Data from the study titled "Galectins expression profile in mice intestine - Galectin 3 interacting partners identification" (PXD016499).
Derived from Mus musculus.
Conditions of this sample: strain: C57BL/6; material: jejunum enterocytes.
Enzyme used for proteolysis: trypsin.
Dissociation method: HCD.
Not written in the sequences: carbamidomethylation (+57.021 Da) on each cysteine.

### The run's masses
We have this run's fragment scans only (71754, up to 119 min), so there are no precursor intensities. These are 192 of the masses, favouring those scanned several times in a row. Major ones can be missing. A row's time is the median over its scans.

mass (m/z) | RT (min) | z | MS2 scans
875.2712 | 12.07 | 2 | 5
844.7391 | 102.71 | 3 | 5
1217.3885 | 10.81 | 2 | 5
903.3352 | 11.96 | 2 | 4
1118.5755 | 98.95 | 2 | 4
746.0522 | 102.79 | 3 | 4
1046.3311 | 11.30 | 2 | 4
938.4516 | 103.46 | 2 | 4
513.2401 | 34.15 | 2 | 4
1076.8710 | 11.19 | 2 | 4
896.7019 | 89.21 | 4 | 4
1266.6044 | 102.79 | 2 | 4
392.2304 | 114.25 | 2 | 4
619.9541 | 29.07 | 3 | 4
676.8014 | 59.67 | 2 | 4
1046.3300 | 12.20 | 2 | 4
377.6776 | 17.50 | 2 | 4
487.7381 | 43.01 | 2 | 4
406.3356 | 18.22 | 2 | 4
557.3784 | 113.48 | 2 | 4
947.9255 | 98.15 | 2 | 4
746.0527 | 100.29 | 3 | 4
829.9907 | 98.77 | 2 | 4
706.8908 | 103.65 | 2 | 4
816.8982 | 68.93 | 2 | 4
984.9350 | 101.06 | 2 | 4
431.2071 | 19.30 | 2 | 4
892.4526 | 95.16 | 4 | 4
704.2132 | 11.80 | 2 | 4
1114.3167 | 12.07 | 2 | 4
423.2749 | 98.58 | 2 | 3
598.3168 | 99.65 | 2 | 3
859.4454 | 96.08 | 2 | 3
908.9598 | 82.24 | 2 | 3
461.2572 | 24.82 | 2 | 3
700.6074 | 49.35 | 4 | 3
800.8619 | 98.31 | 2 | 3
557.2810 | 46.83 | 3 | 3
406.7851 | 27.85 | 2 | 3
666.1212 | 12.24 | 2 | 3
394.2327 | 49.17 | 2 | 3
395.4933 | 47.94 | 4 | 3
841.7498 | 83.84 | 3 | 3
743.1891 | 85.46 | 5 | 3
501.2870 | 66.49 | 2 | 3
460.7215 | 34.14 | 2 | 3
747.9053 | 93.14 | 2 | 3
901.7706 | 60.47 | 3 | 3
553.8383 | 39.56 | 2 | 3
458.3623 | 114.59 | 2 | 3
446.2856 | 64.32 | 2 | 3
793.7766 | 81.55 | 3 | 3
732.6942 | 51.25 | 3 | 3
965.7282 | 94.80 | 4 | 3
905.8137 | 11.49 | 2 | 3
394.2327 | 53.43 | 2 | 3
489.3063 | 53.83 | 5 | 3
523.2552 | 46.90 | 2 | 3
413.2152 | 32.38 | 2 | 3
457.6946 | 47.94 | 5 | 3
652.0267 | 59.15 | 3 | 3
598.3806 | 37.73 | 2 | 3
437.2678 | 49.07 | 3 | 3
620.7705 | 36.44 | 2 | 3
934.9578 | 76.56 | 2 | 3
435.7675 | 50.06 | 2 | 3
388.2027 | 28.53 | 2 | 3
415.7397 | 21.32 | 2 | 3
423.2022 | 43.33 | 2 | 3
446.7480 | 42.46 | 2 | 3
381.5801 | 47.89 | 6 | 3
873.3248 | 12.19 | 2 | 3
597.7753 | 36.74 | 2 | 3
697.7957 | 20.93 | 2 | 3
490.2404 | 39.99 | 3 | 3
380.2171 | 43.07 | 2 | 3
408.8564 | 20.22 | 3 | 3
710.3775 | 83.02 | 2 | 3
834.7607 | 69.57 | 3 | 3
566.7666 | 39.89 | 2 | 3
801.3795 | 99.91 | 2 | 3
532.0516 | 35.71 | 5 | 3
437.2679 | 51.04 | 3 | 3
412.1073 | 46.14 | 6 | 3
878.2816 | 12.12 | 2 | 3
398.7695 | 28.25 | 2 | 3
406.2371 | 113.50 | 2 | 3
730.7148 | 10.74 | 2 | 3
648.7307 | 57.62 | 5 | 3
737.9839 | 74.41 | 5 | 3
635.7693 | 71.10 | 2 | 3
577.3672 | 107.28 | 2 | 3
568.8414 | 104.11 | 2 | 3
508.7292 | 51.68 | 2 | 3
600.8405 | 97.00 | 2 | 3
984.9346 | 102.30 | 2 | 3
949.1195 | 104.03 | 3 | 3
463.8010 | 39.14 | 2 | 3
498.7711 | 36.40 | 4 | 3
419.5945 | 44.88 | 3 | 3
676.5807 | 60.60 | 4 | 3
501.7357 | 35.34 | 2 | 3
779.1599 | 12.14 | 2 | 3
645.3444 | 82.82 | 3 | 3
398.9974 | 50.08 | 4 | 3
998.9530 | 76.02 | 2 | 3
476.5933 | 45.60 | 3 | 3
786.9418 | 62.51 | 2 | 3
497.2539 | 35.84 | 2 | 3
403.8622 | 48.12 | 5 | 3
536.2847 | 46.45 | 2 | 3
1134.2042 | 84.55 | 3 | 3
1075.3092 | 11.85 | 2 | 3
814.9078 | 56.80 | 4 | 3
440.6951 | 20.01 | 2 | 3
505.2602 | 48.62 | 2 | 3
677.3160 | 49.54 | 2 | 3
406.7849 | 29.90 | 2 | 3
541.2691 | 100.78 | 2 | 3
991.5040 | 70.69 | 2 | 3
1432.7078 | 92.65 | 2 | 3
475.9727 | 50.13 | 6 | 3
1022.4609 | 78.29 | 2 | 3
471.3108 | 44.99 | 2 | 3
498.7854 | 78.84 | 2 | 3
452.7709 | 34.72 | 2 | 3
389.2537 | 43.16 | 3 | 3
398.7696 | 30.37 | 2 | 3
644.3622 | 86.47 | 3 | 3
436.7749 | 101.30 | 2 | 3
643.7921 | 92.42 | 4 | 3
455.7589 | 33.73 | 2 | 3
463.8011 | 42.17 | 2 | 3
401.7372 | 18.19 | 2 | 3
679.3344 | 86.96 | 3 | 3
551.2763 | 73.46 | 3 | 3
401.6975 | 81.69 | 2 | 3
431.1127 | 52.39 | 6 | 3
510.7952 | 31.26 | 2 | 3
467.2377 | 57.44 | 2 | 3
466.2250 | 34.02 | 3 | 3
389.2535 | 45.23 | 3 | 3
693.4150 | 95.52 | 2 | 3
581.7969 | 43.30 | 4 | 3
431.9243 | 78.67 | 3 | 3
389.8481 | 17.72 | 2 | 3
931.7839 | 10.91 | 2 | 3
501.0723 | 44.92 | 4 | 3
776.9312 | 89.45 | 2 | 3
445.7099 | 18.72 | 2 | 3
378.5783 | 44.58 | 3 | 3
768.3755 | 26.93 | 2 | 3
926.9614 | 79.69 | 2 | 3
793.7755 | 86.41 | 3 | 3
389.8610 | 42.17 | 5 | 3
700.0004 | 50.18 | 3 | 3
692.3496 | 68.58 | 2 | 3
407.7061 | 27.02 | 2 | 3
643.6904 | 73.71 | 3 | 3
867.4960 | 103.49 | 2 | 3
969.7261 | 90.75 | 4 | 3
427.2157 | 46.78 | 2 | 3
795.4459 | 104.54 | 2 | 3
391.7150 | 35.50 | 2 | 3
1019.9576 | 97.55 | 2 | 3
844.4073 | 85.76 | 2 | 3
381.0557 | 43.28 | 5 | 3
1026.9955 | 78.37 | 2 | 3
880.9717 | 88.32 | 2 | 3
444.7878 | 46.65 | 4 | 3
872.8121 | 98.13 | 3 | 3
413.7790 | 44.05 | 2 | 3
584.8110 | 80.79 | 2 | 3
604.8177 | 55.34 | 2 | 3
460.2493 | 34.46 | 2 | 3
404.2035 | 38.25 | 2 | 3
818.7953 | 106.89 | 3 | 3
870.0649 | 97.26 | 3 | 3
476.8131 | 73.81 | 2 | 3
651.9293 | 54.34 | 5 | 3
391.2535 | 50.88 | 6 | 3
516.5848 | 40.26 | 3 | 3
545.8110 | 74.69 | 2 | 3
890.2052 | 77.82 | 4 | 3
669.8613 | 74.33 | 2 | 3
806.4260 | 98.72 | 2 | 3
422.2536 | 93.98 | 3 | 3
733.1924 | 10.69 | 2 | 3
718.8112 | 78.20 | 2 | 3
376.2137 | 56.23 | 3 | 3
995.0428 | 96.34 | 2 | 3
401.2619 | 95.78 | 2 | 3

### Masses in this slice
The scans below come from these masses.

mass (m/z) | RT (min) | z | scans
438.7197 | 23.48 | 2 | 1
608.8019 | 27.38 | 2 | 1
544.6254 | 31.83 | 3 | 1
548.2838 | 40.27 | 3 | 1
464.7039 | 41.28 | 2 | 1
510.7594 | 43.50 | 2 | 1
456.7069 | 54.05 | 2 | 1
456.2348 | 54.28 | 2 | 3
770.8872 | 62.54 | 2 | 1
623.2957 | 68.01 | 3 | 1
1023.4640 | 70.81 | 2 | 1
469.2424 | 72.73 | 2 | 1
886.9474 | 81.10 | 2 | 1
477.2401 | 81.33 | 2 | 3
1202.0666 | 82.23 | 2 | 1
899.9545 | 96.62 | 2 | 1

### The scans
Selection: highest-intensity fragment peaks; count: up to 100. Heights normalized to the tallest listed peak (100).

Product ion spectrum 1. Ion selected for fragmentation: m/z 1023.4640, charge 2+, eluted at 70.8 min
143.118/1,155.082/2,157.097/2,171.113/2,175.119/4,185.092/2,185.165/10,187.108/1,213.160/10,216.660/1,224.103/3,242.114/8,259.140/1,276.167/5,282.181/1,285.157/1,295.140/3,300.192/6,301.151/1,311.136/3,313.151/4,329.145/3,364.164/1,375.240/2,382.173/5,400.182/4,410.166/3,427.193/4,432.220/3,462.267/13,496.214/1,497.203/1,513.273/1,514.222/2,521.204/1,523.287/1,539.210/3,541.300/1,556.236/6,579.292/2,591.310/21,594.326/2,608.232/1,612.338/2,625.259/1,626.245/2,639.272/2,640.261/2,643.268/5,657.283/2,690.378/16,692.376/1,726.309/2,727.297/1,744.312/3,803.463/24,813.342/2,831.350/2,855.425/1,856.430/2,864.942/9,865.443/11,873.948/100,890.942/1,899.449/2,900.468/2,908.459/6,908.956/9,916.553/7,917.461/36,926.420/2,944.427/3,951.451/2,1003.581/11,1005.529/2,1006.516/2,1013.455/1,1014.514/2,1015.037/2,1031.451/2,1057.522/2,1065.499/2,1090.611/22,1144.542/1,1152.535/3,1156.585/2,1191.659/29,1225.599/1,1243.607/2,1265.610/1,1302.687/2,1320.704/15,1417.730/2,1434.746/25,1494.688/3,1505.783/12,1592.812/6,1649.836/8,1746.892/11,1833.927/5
Best candidate: AVMSYGGDLSNGSDLFGGNGK - strong, 90%
Peak identities:
432.220 → y5
579.292 → y6
692.376 → y7
951.451 → y10
1065.499 → y11
1152.535 → y12
1265.610 → y13
1494.688 → y16
171.113 → b2
187.108 → y2-NH3
301.151 → y3-NH3
143.118 → a2

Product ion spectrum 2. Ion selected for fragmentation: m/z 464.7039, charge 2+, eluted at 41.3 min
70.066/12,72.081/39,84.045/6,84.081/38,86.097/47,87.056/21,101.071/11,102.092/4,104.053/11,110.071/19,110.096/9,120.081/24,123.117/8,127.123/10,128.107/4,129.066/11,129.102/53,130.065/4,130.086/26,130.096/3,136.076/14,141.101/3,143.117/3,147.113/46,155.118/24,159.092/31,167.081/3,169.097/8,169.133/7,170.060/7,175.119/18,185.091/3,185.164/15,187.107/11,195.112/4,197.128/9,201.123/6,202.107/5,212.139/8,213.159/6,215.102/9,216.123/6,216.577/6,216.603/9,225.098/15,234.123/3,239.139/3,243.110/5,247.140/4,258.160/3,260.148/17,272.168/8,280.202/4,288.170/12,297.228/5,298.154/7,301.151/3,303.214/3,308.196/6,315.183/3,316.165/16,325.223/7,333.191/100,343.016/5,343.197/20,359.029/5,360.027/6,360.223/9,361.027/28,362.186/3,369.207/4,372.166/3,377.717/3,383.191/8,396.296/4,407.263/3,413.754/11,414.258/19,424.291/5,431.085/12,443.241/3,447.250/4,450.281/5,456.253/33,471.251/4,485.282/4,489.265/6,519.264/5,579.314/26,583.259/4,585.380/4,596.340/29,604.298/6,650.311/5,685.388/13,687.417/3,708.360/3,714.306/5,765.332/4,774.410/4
Best candidate: VDMNFM(ox)R - weak, 55% / VDM(ox)NFMR - very weak, 30% / anything else - very weak, 15%
The site of the modification is ambiguous.
Peak identities for the leading candidate:
175.119 → y1
583.259 → y4
714.306 → y5
215.102 → b2
519.264 → y4-CH4SO
650.311 → y5-CH4SO
765.332 → y6-CH4SO
187.107 → a2
72.081 → immonium V
87.056 → immonium N
104.053 → immonium M
120.081 → immonium F

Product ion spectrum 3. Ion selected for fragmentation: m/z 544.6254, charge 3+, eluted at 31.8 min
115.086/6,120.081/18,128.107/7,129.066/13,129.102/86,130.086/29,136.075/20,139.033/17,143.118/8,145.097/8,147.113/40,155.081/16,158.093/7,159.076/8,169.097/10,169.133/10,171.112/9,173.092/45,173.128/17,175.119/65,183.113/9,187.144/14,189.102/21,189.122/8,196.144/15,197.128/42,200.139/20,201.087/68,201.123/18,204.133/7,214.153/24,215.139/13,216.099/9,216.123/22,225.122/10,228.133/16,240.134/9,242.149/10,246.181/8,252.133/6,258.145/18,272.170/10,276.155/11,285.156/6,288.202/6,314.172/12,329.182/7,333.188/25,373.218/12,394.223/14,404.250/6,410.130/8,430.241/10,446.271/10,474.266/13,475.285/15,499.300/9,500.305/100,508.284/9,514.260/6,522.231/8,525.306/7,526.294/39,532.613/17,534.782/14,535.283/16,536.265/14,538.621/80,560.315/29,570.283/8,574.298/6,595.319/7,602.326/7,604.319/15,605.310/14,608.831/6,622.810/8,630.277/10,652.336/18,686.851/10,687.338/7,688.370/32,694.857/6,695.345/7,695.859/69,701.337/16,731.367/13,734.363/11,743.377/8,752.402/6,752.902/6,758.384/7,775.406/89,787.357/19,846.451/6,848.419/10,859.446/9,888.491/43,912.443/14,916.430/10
Best candidate: QISSLRDEVEAKEK - very strong, 99%
Peak identities:
147.113 → y1
276.155 → y2
404.250 → y3
475.285 → y4
608.831 → y10^2+
652.336 → y11^2+
695.859 → y12^2+
752.402 → y13^2+
242.149 → b2
329.182 → b3
743.377 → b13^2+
129.102 → y1-H2O
130.086 → y1-NH3
258.145 → y2-H2O
686.851 → y12-H2O^2+
687.338 → y12-NH3^2+
225.122 → b2-NH3
912.443 → b8-NH3
570.283 → b10-H2O^2+
214.153 → a2
538.621 → prec-H2O^3+
514.260 → int. LRDE
752.902 → y13^2+ 13C
Probable co-eluting peptide: AELSQNISAR, 2+, precursor 544.79. Ions: y1 175.119, b2 201.087, b3 314.172, y3 333.188, y4 446.271, y5 560.315, y6 688.370, y7 775.406, y8 888.491

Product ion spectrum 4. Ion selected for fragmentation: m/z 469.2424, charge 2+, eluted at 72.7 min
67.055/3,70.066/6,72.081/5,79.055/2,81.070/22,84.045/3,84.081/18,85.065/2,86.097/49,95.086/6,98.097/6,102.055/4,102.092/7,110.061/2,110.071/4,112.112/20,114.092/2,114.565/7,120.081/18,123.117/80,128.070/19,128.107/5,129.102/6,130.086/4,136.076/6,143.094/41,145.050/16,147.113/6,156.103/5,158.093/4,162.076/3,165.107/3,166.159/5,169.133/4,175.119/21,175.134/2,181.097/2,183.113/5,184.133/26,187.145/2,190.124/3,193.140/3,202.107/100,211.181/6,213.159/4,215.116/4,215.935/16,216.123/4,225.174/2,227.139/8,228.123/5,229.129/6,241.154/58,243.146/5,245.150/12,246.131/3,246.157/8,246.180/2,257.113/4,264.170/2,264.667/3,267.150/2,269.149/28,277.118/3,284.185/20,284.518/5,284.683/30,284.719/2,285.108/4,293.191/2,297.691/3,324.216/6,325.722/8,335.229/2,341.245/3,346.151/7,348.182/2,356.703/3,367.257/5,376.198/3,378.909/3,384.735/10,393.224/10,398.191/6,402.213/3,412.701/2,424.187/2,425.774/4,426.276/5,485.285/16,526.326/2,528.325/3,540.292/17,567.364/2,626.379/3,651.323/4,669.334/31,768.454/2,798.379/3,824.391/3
Best candidate: (+26)-LEEFFAR - strong, 85% / anything else - very weak, 15%
Peak identities:
175.119 → y1
246.157 → y2
393.224 → y3
540.292 → y4
669.334 → y5
798.379 → y6
269.149 → b2
398.191 → b3
158.093 → y1-NH3
229.129 → y2-NH3
376.198 → y3-NH3
651.323 → y5-H2O
112.112 → a1
241.154 → a2
424.187 → int. EFF
84.045 → immonium E-H2O
86.097 → immonium L/I
102.055 → immonium E
120.081 → immonium F

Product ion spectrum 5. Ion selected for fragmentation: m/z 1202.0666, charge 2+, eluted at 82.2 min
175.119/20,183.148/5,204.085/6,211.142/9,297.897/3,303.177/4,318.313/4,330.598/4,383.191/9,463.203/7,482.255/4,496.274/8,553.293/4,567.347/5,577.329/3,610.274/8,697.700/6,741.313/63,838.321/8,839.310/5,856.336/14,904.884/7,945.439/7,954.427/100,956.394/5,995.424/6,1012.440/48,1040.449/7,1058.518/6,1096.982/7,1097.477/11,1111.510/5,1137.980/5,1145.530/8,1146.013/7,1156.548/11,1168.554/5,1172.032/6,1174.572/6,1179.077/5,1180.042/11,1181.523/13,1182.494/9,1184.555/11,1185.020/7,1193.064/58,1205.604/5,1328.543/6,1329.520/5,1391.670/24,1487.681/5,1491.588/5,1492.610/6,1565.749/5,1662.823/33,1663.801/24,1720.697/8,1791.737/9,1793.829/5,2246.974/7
Best candidate: LPIGDVATQYFADRDMFCAGR - very strong, 99%
Peak identities:
175.119 → y1
303.177 → y3
463.203 → y4
610.274 → y5
741.313 → y6
856.336 → y7
1012.440 → y8
904.884 → y15^2+
954.427 → y16^2+
1040.449 → y18^2+
1096.982 → y19^2+
1145.530 → y20^2+
211.142 → b2
496.274 → b5
1205.604 → b11
1391.670 → b13
1662.823 → b15
1793.829 → b16
838.321 → y7-H2O
839.310 → y7-NH3
995.424 → y8-NH3
1328.543 → y11-NH3
1491.588 → y12-NH3
1720.697 → y14-NH3
1791.737 → y15-NH3
945.439 → y16-H2O^2+
577.329 → b6-H2O
183.148 → a2
1193.064 → prec-H2O^2+
383.191 → int. PIGD
482.255 → int. PIGDV
553.293 → int. PIGDVA
1097.477 → y19^2+ 13C

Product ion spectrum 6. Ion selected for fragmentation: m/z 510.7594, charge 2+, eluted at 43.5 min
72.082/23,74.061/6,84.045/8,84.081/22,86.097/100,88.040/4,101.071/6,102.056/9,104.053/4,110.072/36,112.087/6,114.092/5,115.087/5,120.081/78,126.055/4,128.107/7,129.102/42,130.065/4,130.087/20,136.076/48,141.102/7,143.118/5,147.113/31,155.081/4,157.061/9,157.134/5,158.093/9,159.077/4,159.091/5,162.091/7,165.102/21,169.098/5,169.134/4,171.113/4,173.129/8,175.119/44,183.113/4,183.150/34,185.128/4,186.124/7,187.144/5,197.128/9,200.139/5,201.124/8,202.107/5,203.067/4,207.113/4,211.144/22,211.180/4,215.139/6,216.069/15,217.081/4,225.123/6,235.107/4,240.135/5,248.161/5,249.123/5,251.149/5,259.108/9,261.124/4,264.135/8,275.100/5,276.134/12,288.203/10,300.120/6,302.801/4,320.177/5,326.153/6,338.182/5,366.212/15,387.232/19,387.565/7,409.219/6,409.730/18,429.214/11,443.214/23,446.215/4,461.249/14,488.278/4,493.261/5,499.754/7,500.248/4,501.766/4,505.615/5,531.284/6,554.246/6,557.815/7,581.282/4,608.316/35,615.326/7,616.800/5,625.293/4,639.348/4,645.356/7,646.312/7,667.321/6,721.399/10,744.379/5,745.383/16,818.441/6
Best candidate: SDPLFSAQR - very strong, 99%
Peak identities:
175.119 → y1
461.249 → y4
608.316 → y5
721.399 → y6
409.730 → y7^2+
203.067 → b2
300.120 → b3
158.093 → y1-NH3
84.045 → immonium Q-NH3
86.097 → immonium L/I
88.040 → immonium D
101.071 → immonium Q
112.087 → immonium R-NH3
120.081 → immonium F

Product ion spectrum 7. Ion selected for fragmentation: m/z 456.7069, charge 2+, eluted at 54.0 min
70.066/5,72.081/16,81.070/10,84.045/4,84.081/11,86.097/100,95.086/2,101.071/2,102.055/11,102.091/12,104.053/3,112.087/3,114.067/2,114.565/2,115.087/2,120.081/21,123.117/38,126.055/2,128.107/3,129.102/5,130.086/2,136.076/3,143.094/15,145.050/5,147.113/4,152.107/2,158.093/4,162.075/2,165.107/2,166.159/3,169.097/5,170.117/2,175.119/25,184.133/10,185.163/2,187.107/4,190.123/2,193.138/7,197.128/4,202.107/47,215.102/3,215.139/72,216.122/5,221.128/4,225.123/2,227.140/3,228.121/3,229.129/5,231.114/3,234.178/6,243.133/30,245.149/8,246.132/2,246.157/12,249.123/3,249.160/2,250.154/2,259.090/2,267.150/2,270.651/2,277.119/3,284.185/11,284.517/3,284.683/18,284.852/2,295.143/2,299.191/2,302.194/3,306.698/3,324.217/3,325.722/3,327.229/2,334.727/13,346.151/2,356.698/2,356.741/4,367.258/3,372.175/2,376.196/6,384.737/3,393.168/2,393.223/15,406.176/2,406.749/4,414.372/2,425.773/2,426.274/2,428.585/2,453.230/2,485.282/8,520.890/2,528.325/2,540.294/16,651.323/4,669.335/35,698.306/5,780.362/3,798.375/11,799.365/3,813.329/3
Best candidate: VDMNFMR - moderate, 80% / anything else - very weak, 20%
Peak identities:
175.119 → y1
453.230 → y3
698.306 → y5
813.329 → y6
215.102 → b2
158.093 → y1-NH3
187.107 → a2
72.081 → immonium V
104.053 → immonium M
112.087 → immonium R-NH3
120.081 → immonium F
Probable co-eluting peptide: LEEFFAR, 2+, precursor 456.23. Ions: b2 243.133, y2 246.157, b3 372.175, y3 393.223, y4 540.294, y5 669.335, y6 798.375

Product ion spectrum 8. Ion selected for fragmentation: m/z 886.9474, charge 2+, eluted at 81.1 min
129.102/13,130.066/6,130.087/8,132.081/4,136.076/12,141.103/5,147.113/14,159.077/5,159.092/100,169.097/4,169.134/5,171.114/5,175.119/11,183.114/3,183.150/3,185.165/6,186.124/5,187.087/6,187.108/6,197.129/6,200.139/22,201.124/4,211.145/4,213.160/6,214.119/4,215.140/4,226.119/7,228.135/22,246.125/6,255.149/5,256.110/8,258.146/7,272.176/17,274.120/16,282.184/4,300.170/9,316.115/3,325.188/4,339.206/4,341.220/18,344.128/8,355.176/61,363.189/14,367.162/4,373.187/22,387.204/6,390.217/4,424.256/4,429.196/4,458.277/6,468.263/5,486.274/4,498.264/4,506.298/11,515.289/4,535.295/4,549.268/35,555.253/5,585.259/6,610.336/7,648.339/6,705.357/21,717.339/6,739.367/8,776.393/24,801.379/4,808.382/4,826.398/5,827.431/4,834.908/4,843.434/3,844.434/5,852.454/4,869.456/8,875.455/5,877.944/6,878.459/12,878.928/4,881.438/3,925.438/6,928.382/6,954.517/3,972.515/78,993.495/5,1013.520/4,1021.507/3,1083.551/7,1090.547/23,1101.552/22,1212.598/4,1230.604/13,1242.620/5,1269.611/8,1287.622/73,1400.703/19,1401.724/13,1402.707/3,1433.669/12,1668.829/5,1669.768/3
Best candidate: VSWLGEEPVAGVWSEK - very strong, 99%
Peak identities:
147.113 → y1
363.189 → y3
549.268 → y4
648.339 → y5
705.357 → y6
776.393 → y7
875.455 → y8
972.515 → y9
1101.552 → y10
1230.604 → y11
1287.622 → y12
1400.703 → y13
187.108 → b2
373.187 → b3
486.274 → b4
801.379 → b7
129.102 → y1-H2O
130.087 → y1-NH3
258.146 → y2-H2O
954.517 → y9-H2O
1083.551 → y10-H2O
1212.598 → y11-H2O
1269.611 → y12-H2O
169.097 → b2-H2O
355.176 → b3-H2O
468.263 → b4-H2O
458.277 → a4
877.944 → prec-H2O^2+
169.134 → int. PV-CO
171.114 → int. LG
197.129 → int. PV
228.135 → int. VAG
246.125 → int. SW-CO
256.110 → int. SW-H2O
272.176 → int. WL-CO
274.120 → int. SW
300.170 → int. WL
316.115 → int. GEE
325.188 → int. PVAG
387.204 → int. SWL
424.256 → int. PVAGV
429.196 → int. LGEE
610.336 → int. PVAGVW
159.092 → immonium W

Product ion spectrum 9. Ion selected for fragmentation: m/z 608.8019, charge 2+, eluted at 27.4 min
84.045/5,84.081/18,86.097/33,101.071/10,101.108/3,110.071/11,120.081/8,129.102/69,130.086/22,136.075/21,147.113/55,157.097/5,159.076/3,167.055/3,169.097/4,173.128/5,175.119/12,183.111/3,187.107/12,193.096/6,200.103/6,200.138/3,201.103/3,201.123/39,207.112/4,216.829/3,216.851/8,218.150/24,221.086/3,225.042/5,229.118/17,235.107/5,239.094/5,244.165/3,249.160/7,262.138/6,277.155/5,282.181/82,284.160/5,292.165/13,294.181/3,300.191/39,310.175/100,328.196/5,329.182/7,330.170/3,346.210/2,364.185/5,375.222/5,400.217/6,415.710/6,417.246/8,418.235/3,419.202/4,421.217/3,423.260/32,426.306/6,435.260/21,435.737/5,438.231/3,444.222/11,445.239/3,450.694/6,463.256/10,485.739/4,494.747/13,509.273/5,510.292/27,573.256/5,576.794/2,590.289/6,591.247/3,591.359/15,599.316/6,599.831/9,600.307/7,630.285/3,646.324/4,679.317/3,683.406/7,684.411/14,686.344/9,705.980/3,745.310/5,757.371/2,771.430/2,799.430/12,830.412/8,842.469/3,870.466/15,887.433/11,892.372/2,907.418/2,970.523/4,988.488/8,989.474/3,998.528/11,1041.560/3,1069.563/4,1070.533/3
Best candidate: DLTGPSHAGAYK - very strong, 99%
Peak identities:
147.113 → y1
310.175 → y2
438.231 → y4
509.273 → y5
646.324 → y6
830.412 → y8
415.710 → y8^2+
887.433 → y9
444.222 → y9^2+
988.488 → y10
494.747 → y10^2+
229.118 → b2
330.170 → b3
907.418 → b10
129.102 → y1-H2O
130.086 → y1-NH3
292.165 → y2-H2O
364.185 → y3-NH3
485.739 → y10-H2O^2+
201.123 → a2
200.103 → int. AGA
84.081 → immonium K-NH3
86.097 → immonium L/I
101.108 → immonium K
110.071 → immonium H
136.075 → immonium Y
Probable co-eluting peptide: ASREEILAQAK, 2+, precursor 608.34. Ions: b2 159.076, y2 218.150, y3 346.210, y4 417.246, b6 686.344, b7 799.430, b8 870.466, b9 998.528, b10 1069.563

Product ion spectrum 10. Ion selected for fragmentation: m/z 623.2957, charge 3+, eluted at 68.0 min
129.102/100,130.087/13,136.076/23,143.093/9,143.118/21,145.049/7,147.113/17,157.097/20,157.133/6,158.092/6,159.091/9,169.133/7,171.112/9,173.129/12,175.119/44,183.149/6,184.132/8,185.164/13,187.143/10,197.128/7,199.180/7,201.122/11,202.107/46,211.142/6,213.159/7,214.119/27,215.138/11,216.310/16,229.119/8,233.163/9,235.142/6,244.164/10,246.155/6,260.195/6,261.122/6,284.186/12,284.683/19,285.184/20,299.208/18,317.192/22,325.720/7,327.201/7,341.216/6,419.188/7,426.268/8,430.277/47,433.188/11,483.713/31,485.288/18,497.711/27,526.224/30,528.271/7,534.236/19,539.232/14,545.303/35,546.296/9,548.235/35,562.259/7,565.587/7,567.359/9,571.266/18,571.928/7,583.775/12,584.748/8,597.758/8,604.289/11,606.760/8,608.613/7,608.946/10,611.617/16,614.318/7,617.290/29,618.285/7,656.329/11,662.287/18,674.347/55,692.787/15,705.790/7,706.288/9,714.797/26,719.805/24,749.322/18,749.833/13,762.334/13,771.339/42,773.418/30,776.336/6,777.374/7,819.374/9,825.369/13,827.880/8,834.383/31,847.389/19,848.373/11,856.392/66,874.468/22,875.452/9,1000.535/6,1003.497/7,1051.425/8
Best candidate: GVGIISEGNETVEDIAAR with a calcium ion in place of two protons (+37.947 Da); the site is not settled - strong, 90%
Peak identities:
175.119 → y1
246.155 → y2
317.192 → y3
430.277 → y4
545.303 → y5
674.347 → y6
773.418 → y7
874.468 → y8
1003.497 → y9
714.797 → y13^2+
771.339 → y14^2+
827.880 → y15^2+
856.392 → y16^2+
571.266 → y16^3+
604.289 → y17^3+
157.097 → b2
214.119 → b3
327.201 → b4
158.092 → y1-NH3
528.271 → y5-NH3
656.329 → y6-H2O
705.790 → y13-H2O^2+
706.288 → y13-NH3^2+
762.334 → y14-H2O^2+
819.374 → y15-NH3^2+
847.389 → y16-H2O^2+
129.102 → a2
299.208 → a4
617.290 → prec-H2O^3+
143.118 → int. GI-CO
171.112 → int. GI
173.129 → int. IS-CO
201.122 → int. IS
229.119 → int. VE

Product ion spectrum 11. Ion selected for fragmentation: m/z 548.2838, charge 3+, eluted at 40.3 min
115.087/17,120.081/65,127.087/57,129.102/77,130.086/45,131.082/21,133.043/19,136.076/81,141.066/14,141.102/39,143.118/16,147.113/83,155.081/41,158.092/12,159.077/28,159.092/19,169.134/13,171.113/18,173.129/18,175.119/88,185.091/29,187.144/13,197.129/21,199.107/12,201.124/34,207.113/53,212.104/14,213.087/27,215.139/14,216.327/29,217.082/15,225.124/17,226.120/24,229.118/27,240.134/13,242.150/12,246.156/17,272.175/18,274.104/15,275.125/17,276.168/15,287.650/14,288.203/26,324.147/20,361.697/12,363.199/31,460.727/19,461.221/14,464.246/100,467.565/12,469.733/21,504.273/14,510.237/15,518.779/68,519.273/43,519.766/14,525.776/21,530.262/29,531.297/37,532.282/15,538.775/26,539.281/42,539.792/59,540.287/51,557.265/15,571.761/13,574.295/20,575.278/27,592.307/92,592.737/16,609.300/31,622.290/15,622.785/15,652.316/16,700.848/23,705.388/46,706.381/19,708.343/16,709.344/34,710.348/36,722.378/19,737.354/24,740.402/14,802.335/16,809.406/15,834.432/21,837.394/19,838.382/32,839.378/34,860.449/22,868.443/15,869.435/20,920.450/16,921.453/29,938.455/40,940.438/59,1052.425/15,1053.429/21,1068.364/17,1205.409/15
Best candidate: KEHDVLSELQTSTR - very strong, 99%
Peak identities:
175.119 → y1
276.168 → y2
363.199 → y3
464.246 → y4
592.307 → y5
705.388 → y6
834.432 → y7
921.453 → y8
510.237 → b4
609.300 → b5
722.378 → b6
361.697 → b6^2+
809.406 → b7
938.455 → b8
469.733 → b8^2+
158.092 → y1-NH3
574.295 → y5-H2O
575.278 → y5-NH3
287.650 → y5-H2O^2+
240.134 → b2-H2O
920.450 → b8-H2O
460.727 → b8-H2O^2+
461.221 → b8-NH3^2+

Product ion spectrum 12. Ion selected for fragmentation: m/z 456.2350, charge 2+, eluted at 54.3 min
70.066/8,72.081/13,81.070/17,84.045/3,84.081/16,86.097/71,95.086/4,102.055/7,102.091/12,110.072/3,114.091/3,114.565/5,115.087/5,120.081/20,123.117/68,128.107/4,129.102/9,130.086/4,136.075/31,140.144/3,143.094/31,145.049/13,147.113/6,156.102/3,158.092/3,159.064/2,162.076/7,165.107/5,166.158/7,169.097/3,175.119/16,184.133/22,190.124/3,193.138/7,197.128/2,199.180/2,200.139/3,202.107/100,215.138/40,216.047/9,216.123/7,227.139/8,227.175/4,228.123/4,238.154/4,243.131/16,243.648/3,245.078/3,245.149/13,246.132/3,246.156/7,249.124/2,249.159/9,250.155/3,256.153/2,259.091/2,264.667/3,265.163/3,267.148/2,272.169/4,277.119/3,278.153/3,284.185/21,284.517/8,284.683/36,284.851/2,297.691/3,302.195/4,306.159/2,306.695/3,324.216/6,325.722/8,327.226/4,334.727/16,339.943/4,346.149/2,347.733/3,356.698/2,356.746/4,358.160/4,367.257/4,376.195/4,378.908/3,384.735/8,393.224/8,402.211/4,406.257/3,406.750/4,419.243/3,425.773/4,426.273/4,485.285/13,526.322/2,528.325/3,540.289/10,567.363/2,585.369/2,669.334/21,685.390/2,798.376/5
Against scan 4, this peptide measures about 26.01 Da lighter. Recurring here: scan 4's y1, y2, y3, y4, y5 and y6. Moved by the same mass: scan 4's b2 to 243.131.
Best candidate: LEEFFAR - very strong, 99%
Peak identities:
175.119 → y1
246.156 → y2
393.224 → y3
540.289 → y4
669.334 → y5
798.376 → y6
243.131 → b2
158.092 → y1-NH3
376.195 → y3-NH3
215.138 → a2
84.045 → immonium E-H2O
86.097 → immonium L/I
102.055 → immonium E
120.081 → immonium F

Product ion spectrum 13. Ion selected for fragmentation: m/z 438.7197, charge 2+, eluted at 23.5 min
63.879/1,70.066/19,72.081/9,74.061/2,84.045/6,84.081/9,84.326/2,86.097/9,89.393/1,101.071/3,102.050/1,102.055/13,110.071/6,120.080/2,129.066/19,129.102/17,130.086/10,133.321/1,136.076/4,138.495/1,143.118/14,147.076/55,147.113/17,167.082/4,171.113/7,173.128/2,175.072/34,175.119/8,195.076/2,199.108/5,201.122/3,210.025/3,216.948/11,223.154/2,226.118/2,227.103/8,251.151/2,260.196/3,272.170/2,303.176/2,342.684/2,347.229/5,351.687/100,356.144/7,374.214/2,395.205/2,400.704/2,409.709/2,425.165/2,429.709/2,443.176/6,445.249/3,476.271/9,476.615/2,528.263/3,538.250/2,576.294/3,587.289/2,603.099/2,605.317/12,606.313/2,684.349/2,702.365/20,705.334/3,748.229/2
Best candidate: SSPEESLK - very strong, 99%
Peak identities:
147.113 → y1
260.196 → y2
347.229 → y3
476.271 → y4
605.317 → y5
702.365 → y6
351.687 → y6^2+
395.205 → y7^2+
175.072 → b2
129.102 → y1-H2O
130.086 → y1-NH3
684.349 → y6-H2O
342.684 → y6-H2O^2+
147.076 → a2
173.128 → int. SL-CO
199.108 → int. PE-CO
201.122 → int. SL
227.103 → int. PE
356.144 → int. PEE
443.176 → int. SPEE
70.066 → immonium P
84.045 → immonium E-H2O
84.081 → immonium K-NH3
86.097 → immonium L/I
102.055 → immonium E

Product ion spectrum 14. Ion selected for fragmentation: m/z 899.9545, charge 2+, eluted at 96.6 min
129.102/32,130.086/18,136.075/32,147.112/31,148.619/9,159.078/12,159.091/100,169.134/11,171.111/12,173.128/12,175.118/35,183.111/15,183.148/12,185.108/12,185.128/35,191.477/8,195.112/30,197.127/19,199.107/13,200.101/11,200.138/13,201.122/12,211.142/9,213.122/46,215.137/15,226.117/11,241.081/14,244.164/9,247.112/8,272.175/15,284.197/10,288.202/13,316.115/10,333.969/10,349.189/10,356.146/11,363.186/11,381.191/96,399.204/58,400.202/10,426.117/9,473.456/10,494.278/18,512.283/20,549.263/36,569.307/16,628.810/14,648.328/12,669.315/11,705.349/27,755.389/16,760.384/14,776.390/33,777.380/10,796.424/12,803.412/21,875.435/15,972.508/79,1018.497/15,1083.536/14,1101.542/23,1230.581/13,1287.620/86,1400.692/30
Compared with scan 8, the neutral mass is about 26.01 Da heavier. Shared peaks include scan 8's y5, y6, y7, y9, y10, y11, y12 and y13. Moved by the same mass: scan 8's b2 to 213.122, b3 to 399.204, b4 to 512.283.
Best candidate: (+26)-VSWLGEEPVAGVWSEK - strong, 85% / anything else - very weak, 15%
Peak identities:
147.112 → y1
363.186 → y3
549.263 → y4
648.328 → y5
705.349 → y6
776.390 → y7
972.508 → y9
1101.542 → y10
1230.581 → y11
1287.620 → y12
1400.692 → y13
213.122 → b2
399.204 → b3
512.283 → b4
569.307 → b5
129.102 → y1-H2O
130.086 → y1-NH3
1083.536 → y10-H2O
195.112 → b2-H2O
381.191 → b3-H2O
494.278 → b4-H2O
185.128 → a2
169.134 → int. PV-CO
171.111 → int. LG
197.127 → int. PV
316.115 → int. GEE
356.146 → int. EEP
159.091 → immonium W

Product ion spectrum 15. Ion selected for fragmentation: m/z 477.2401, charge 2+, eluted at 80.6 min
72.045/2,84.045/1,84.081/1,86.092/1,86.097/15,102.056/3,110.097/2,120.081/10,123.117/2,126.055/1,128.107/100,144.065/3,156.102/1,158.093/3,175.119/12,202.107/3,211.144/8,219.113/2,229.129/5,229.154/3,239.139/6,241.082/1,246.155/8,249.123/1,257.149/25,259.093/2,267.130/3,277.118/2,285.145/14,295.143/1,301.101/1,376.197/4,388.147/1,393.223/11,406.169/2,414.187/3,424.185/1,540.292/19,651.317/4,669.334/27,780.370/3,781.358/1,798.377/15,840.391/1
Relative to scan 12, the neutral mass is about 42.01 Da heavier. Shared peaks include that scan's y1, y2, y3, y4, y5 and y6. Shifted by that mass: that scan's b2 to 285.145.
Best candidate: (ac)-LEEFFAR - strong, 85% / anything else - very weak, 15%
Peak identities:
175.119 → y1
246.155 → y2
393.223 → y3
540.292 → y4
669.334 → y5
798.377 → y6
156.102 → b1
285.145 → b2
414.187 → b3
158.093 → y1-NH3
229.129 → y2-NH3
376.197 → y3-NH3
780.370 → y6-H2O
267.130 → b2-H2O
128.107 → a1
257.149 → a2
219.113 → int. FA
241.082 → int. EE-H2O
249.123 → int. EF-CO
259.093 → int. EE
277.118 → int. EF
295.143 → int. FF
424.185 → int. EFF
84.045 → immonium E-H2O
86.097 → immonium L/I
102.056 → immonium E
120.081 → immonium F

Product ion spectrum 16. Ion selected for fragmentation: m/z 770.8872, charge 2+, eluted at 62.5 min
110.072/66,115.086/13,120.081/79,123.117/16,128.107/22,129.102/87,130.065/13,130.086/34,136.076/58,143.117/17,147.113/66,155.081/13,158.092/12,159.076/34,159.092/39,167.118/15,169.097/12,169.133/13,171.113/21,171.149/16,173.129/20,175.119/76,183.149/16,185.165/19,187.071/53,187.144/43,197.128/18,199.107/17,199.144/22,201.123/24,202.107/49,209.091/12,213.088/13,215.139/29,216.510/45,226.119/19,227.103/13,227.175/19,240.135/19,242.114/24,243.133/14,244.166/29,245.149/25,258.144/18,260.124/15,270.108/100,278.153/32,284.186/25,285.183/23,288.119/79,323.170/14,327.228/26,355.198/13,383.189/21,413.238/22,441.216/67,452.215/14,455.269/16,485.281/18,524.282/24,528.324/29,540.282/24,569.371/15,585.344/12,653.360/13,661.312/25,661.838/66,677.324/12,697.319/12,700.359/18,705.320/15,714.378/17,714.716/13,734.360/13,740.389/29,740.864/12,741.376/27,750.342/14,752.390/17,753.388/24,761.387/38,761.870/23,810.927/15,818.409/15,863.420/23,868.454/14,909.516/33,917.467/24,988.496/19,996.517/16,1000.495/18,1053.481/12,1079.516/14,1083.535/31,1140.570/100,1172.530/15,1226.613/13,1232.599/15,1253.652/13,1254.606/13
Best candidate: DATLGSQQSLVYMK - very strong, 99%
Peak identities:
147.113 → y1
278.153 → y2
441.216 → y3
540.282 → y4
868.454 → y7
996.517 → y8
1140.570 → y10
1253.652 → y11
187.071 → b2
288.119 → b3
129.102 → y1-H2O
130.086 → y1-NH3
270.108 → b3-H2O
383.189 → b4-H2O
159.076 → a2
260.124 → a3
240.135 → int. LGS-H2O
258.144 → int. LGS
136.076 → immonium Y

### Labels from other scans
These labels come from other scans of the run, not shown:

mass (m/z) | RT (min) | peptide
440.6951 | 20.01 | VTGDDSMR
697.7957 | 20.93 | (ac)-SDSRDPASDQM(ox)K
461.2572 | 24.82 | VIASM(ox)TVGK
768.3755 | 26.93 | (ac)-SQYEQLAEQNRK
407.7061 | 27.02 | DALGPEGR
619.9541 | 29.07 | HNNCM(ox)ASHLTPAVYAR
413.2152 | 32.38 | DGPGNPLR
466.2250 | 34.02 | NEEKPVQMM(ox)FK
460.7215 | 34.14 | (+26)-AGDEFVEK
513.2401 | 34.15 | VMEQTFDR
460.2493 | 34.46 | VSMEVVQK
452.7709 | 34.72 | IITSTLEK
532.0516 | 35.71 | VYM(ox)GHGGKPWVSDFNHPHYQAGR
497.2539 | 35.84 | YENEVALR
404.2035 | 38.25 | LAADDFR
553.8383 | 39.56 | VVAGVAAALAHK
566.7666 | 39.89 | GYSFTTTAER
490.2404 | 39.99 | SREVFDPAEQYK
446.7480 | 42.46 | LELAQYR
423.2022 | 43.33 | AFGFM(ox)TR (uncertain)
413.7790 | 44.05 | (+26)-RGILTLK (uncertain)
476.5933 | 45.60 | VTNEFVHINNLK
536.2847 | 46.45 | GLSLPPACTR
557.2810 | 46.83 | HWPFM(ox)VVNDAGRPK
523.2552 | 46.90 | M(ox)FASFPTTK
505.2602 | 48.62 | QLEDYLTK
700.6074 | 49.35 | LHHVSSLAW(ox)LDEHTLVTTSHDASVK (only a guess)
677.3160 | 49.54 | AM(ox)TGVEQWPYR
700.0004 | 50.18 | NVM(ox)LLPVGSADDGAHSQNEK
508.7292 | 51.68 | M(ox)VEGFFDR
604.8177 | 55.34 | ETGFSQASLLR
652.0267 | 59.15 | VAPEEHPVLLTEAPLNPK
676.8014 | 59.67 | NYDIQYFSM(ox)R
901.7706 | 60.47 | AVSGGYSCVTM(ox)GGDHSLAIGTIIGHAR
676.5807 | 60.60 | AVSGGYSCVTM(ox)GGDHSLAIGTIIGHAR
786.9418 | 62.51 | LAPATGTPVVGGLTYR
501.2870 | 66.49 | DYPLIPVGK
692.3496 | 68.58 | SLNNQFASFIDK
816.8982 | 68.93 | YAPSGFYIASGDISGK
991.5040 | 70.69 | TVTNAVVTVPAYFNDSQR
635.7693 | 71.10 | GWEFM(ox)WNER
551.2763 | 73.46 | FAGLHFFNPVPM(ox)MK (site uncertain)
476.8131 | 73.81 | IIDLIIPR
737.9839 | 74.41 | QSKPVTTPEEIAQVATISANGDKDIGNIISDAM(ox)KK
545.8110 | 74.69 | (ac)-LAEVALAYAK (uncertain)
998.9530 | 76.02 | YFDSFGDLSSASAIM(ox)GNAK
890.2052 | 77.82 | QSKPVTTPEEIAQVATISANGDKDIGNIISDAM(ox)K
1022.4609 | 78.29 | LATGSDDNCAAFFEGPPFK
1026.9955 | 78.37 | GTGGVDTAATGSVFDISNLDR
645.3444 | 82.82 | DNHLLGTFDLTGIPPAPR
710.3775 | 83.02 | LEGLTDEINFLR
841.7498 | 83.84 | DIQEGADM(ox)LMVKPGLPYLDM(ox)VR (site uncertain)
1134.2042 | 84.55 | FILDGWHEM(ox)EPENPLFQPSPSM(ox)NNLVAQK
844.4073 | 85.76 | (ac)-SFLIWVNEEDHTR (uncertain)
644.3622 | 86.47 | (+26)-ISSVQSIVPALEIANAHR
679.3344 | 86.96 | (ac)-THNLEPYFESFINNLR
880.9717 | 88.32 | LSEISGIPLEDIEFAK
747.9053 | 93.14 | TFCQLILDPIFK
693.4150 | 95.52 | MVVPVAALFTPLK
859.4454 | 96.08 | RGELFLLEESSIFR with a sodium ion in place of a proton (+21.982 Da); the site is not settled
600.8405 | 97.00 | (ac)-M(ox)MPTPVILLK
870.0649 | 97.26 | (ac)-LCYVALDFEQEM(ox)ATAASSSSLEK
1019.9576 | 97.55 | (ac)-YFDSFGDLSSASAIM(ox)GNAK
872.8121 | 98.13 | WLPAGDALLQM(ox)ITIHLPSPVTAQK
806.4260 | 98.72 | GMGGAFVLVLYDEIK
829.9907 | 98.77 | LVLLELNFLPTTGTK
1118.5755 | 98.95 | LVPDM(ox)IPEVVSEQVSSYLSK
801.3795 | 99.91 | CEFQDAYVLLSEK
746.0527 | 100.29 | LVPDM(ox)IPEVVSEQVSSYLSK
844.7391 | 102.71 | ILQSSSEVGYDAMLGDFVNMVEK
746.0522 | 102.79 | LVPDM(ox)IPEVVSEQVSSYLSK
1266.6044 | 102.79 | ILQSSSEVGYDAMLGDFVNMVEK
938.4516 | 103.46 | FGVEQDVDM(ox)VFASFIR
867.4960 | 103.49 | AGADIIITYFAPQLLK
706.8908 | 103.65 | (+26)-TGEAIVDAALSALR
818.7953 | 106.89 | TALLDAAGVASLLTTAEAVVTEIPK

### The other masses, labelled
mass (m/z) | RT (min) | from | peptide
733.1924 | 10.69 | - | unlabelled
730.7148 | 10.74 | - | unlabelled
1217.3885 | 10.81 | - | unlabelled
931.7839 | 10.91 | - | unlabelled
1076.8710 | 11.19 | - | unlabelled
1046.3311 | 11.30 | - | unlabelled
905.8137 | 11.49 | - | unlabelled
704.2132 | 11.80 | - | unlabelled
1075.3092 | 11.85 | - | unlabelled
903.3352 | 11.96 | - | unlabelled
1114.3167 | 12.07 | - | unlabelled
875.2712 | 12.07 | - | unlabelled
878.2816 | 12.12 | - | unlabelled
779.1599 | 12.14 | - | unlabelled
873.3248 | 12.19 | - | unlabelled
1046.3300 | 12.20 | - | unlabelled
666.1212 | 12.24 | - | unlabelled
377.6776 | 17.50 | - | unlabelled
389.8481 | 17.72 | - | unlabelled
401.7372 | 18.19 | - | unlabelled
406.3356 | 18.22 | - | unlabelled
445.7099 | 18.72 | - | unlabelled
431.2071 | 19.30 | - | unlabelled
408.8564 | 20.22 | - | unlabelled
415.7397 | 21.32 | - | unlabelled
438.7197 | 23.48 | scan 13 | SSPEESLK
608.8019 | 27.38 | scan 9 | DLTGPSHAGAYK
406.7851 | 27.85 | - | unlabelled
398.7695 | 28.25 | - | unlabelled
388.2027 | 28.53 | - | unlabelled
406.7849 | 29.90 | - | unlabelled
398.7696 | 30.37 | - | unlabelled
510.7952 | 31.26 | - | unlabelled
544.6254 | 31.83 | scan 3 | QISSLRDEVEAKEK
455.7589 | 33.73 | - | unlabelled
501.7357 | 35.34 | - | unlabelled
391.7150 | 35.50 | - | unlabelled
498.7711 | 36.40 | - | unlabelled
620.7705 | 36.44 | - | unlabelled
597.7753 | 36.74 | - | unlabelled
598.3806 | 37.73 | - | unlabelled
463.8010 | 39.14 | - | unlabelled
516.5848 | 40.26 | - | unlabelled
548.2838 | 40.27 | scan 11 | KEHDVLSELQTSTR
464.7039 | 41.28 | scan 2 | VDMNFM(ox)R (site uncertain)
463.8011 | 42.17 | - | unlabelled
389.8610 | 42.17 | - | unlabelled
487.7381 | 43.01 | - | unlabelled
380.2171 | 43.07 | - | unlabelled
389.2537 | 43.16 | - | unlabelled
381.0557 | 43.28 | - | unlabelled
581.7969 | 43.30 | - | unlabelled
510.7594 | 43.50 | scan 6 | SDPLFSAQR
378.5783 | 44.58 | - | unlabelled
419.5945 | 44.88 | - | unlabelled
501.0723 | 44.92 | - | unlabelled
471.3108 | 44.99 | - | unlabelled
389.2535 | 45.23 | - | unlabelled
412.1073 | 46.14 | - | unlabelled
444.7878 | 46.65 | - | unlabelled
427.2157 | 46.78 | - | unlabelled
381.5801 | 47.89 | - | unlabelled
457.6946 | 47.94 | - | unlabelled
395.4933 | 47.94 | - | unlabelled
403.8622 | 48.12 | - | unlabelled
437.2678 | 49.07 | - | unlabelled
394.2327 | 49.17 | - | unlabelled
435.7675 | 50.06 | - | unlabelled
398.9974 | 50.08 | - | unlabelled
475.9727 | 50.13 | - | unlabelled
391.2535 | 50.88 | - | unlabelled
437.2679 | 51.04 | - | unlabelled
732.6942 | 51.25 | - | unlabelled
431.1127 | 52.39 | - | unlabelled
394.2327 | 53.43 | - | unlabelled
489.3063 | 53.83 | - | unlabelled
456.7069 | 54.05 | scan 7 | VDMNFMR (uncertain)
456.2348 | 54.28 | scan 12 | LEEFFAR
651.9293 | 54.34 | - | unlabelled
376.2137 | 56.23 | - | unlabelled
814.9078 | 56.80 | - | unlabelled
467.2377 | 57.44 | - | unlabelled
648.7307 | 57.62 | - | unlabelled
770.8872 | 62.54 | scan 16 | DATLGSQQSLVYMK
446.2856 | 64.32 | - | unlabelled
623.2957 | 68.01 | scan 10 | GVGIISEGNETVEDIAAR with a calcium ion in place of two protons (+37.947 Da); the site is not settled
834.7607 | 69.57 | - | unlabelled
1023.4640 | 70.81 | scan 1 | AVMSYGGDLSNGSDLFGGNGK
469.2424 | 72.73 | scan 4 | (+26)-LEEFFAR
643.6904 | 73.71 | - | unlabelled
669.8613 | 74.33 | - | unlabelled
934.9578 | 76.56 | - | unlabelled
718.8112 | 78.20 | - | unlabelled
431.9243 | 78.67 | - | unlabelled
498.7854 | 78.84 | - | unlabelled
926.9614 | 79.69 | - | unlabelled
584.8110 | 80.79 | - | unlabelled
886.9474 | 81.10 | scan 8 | VSWLGEEPVAGVWSEK
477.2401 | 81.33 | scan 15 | (ac)-LEEFFAR
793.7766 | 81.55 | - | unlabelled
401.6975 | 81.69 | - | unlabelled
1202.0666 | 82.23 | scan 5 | LPIGDVATQYFADRDMFCAGR
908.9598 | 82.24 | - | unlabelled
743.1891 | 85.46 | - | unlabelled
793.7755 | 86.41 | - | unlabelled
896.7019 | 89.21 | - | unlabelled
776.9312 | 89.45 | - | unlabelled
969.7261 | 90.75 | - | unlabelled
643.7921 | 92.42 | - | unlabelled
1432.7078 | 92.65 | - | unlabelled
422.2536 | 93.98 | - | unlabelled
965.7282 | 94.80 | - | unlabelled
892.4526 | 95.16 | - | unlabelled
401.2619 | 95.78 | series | probably a PEG-type polymer or detergent, in a series 44.026 Da apart in neutral mass
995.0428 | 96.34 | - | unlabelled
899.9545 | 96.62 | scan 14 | (+26)-VSWLGEEPVAGVWSEK
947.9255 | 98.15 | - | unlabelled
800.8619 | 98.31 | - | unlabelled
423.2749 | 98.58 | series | probably a PEG-type polymer or detergent, in a series 44.026 Da apart in neutral mass
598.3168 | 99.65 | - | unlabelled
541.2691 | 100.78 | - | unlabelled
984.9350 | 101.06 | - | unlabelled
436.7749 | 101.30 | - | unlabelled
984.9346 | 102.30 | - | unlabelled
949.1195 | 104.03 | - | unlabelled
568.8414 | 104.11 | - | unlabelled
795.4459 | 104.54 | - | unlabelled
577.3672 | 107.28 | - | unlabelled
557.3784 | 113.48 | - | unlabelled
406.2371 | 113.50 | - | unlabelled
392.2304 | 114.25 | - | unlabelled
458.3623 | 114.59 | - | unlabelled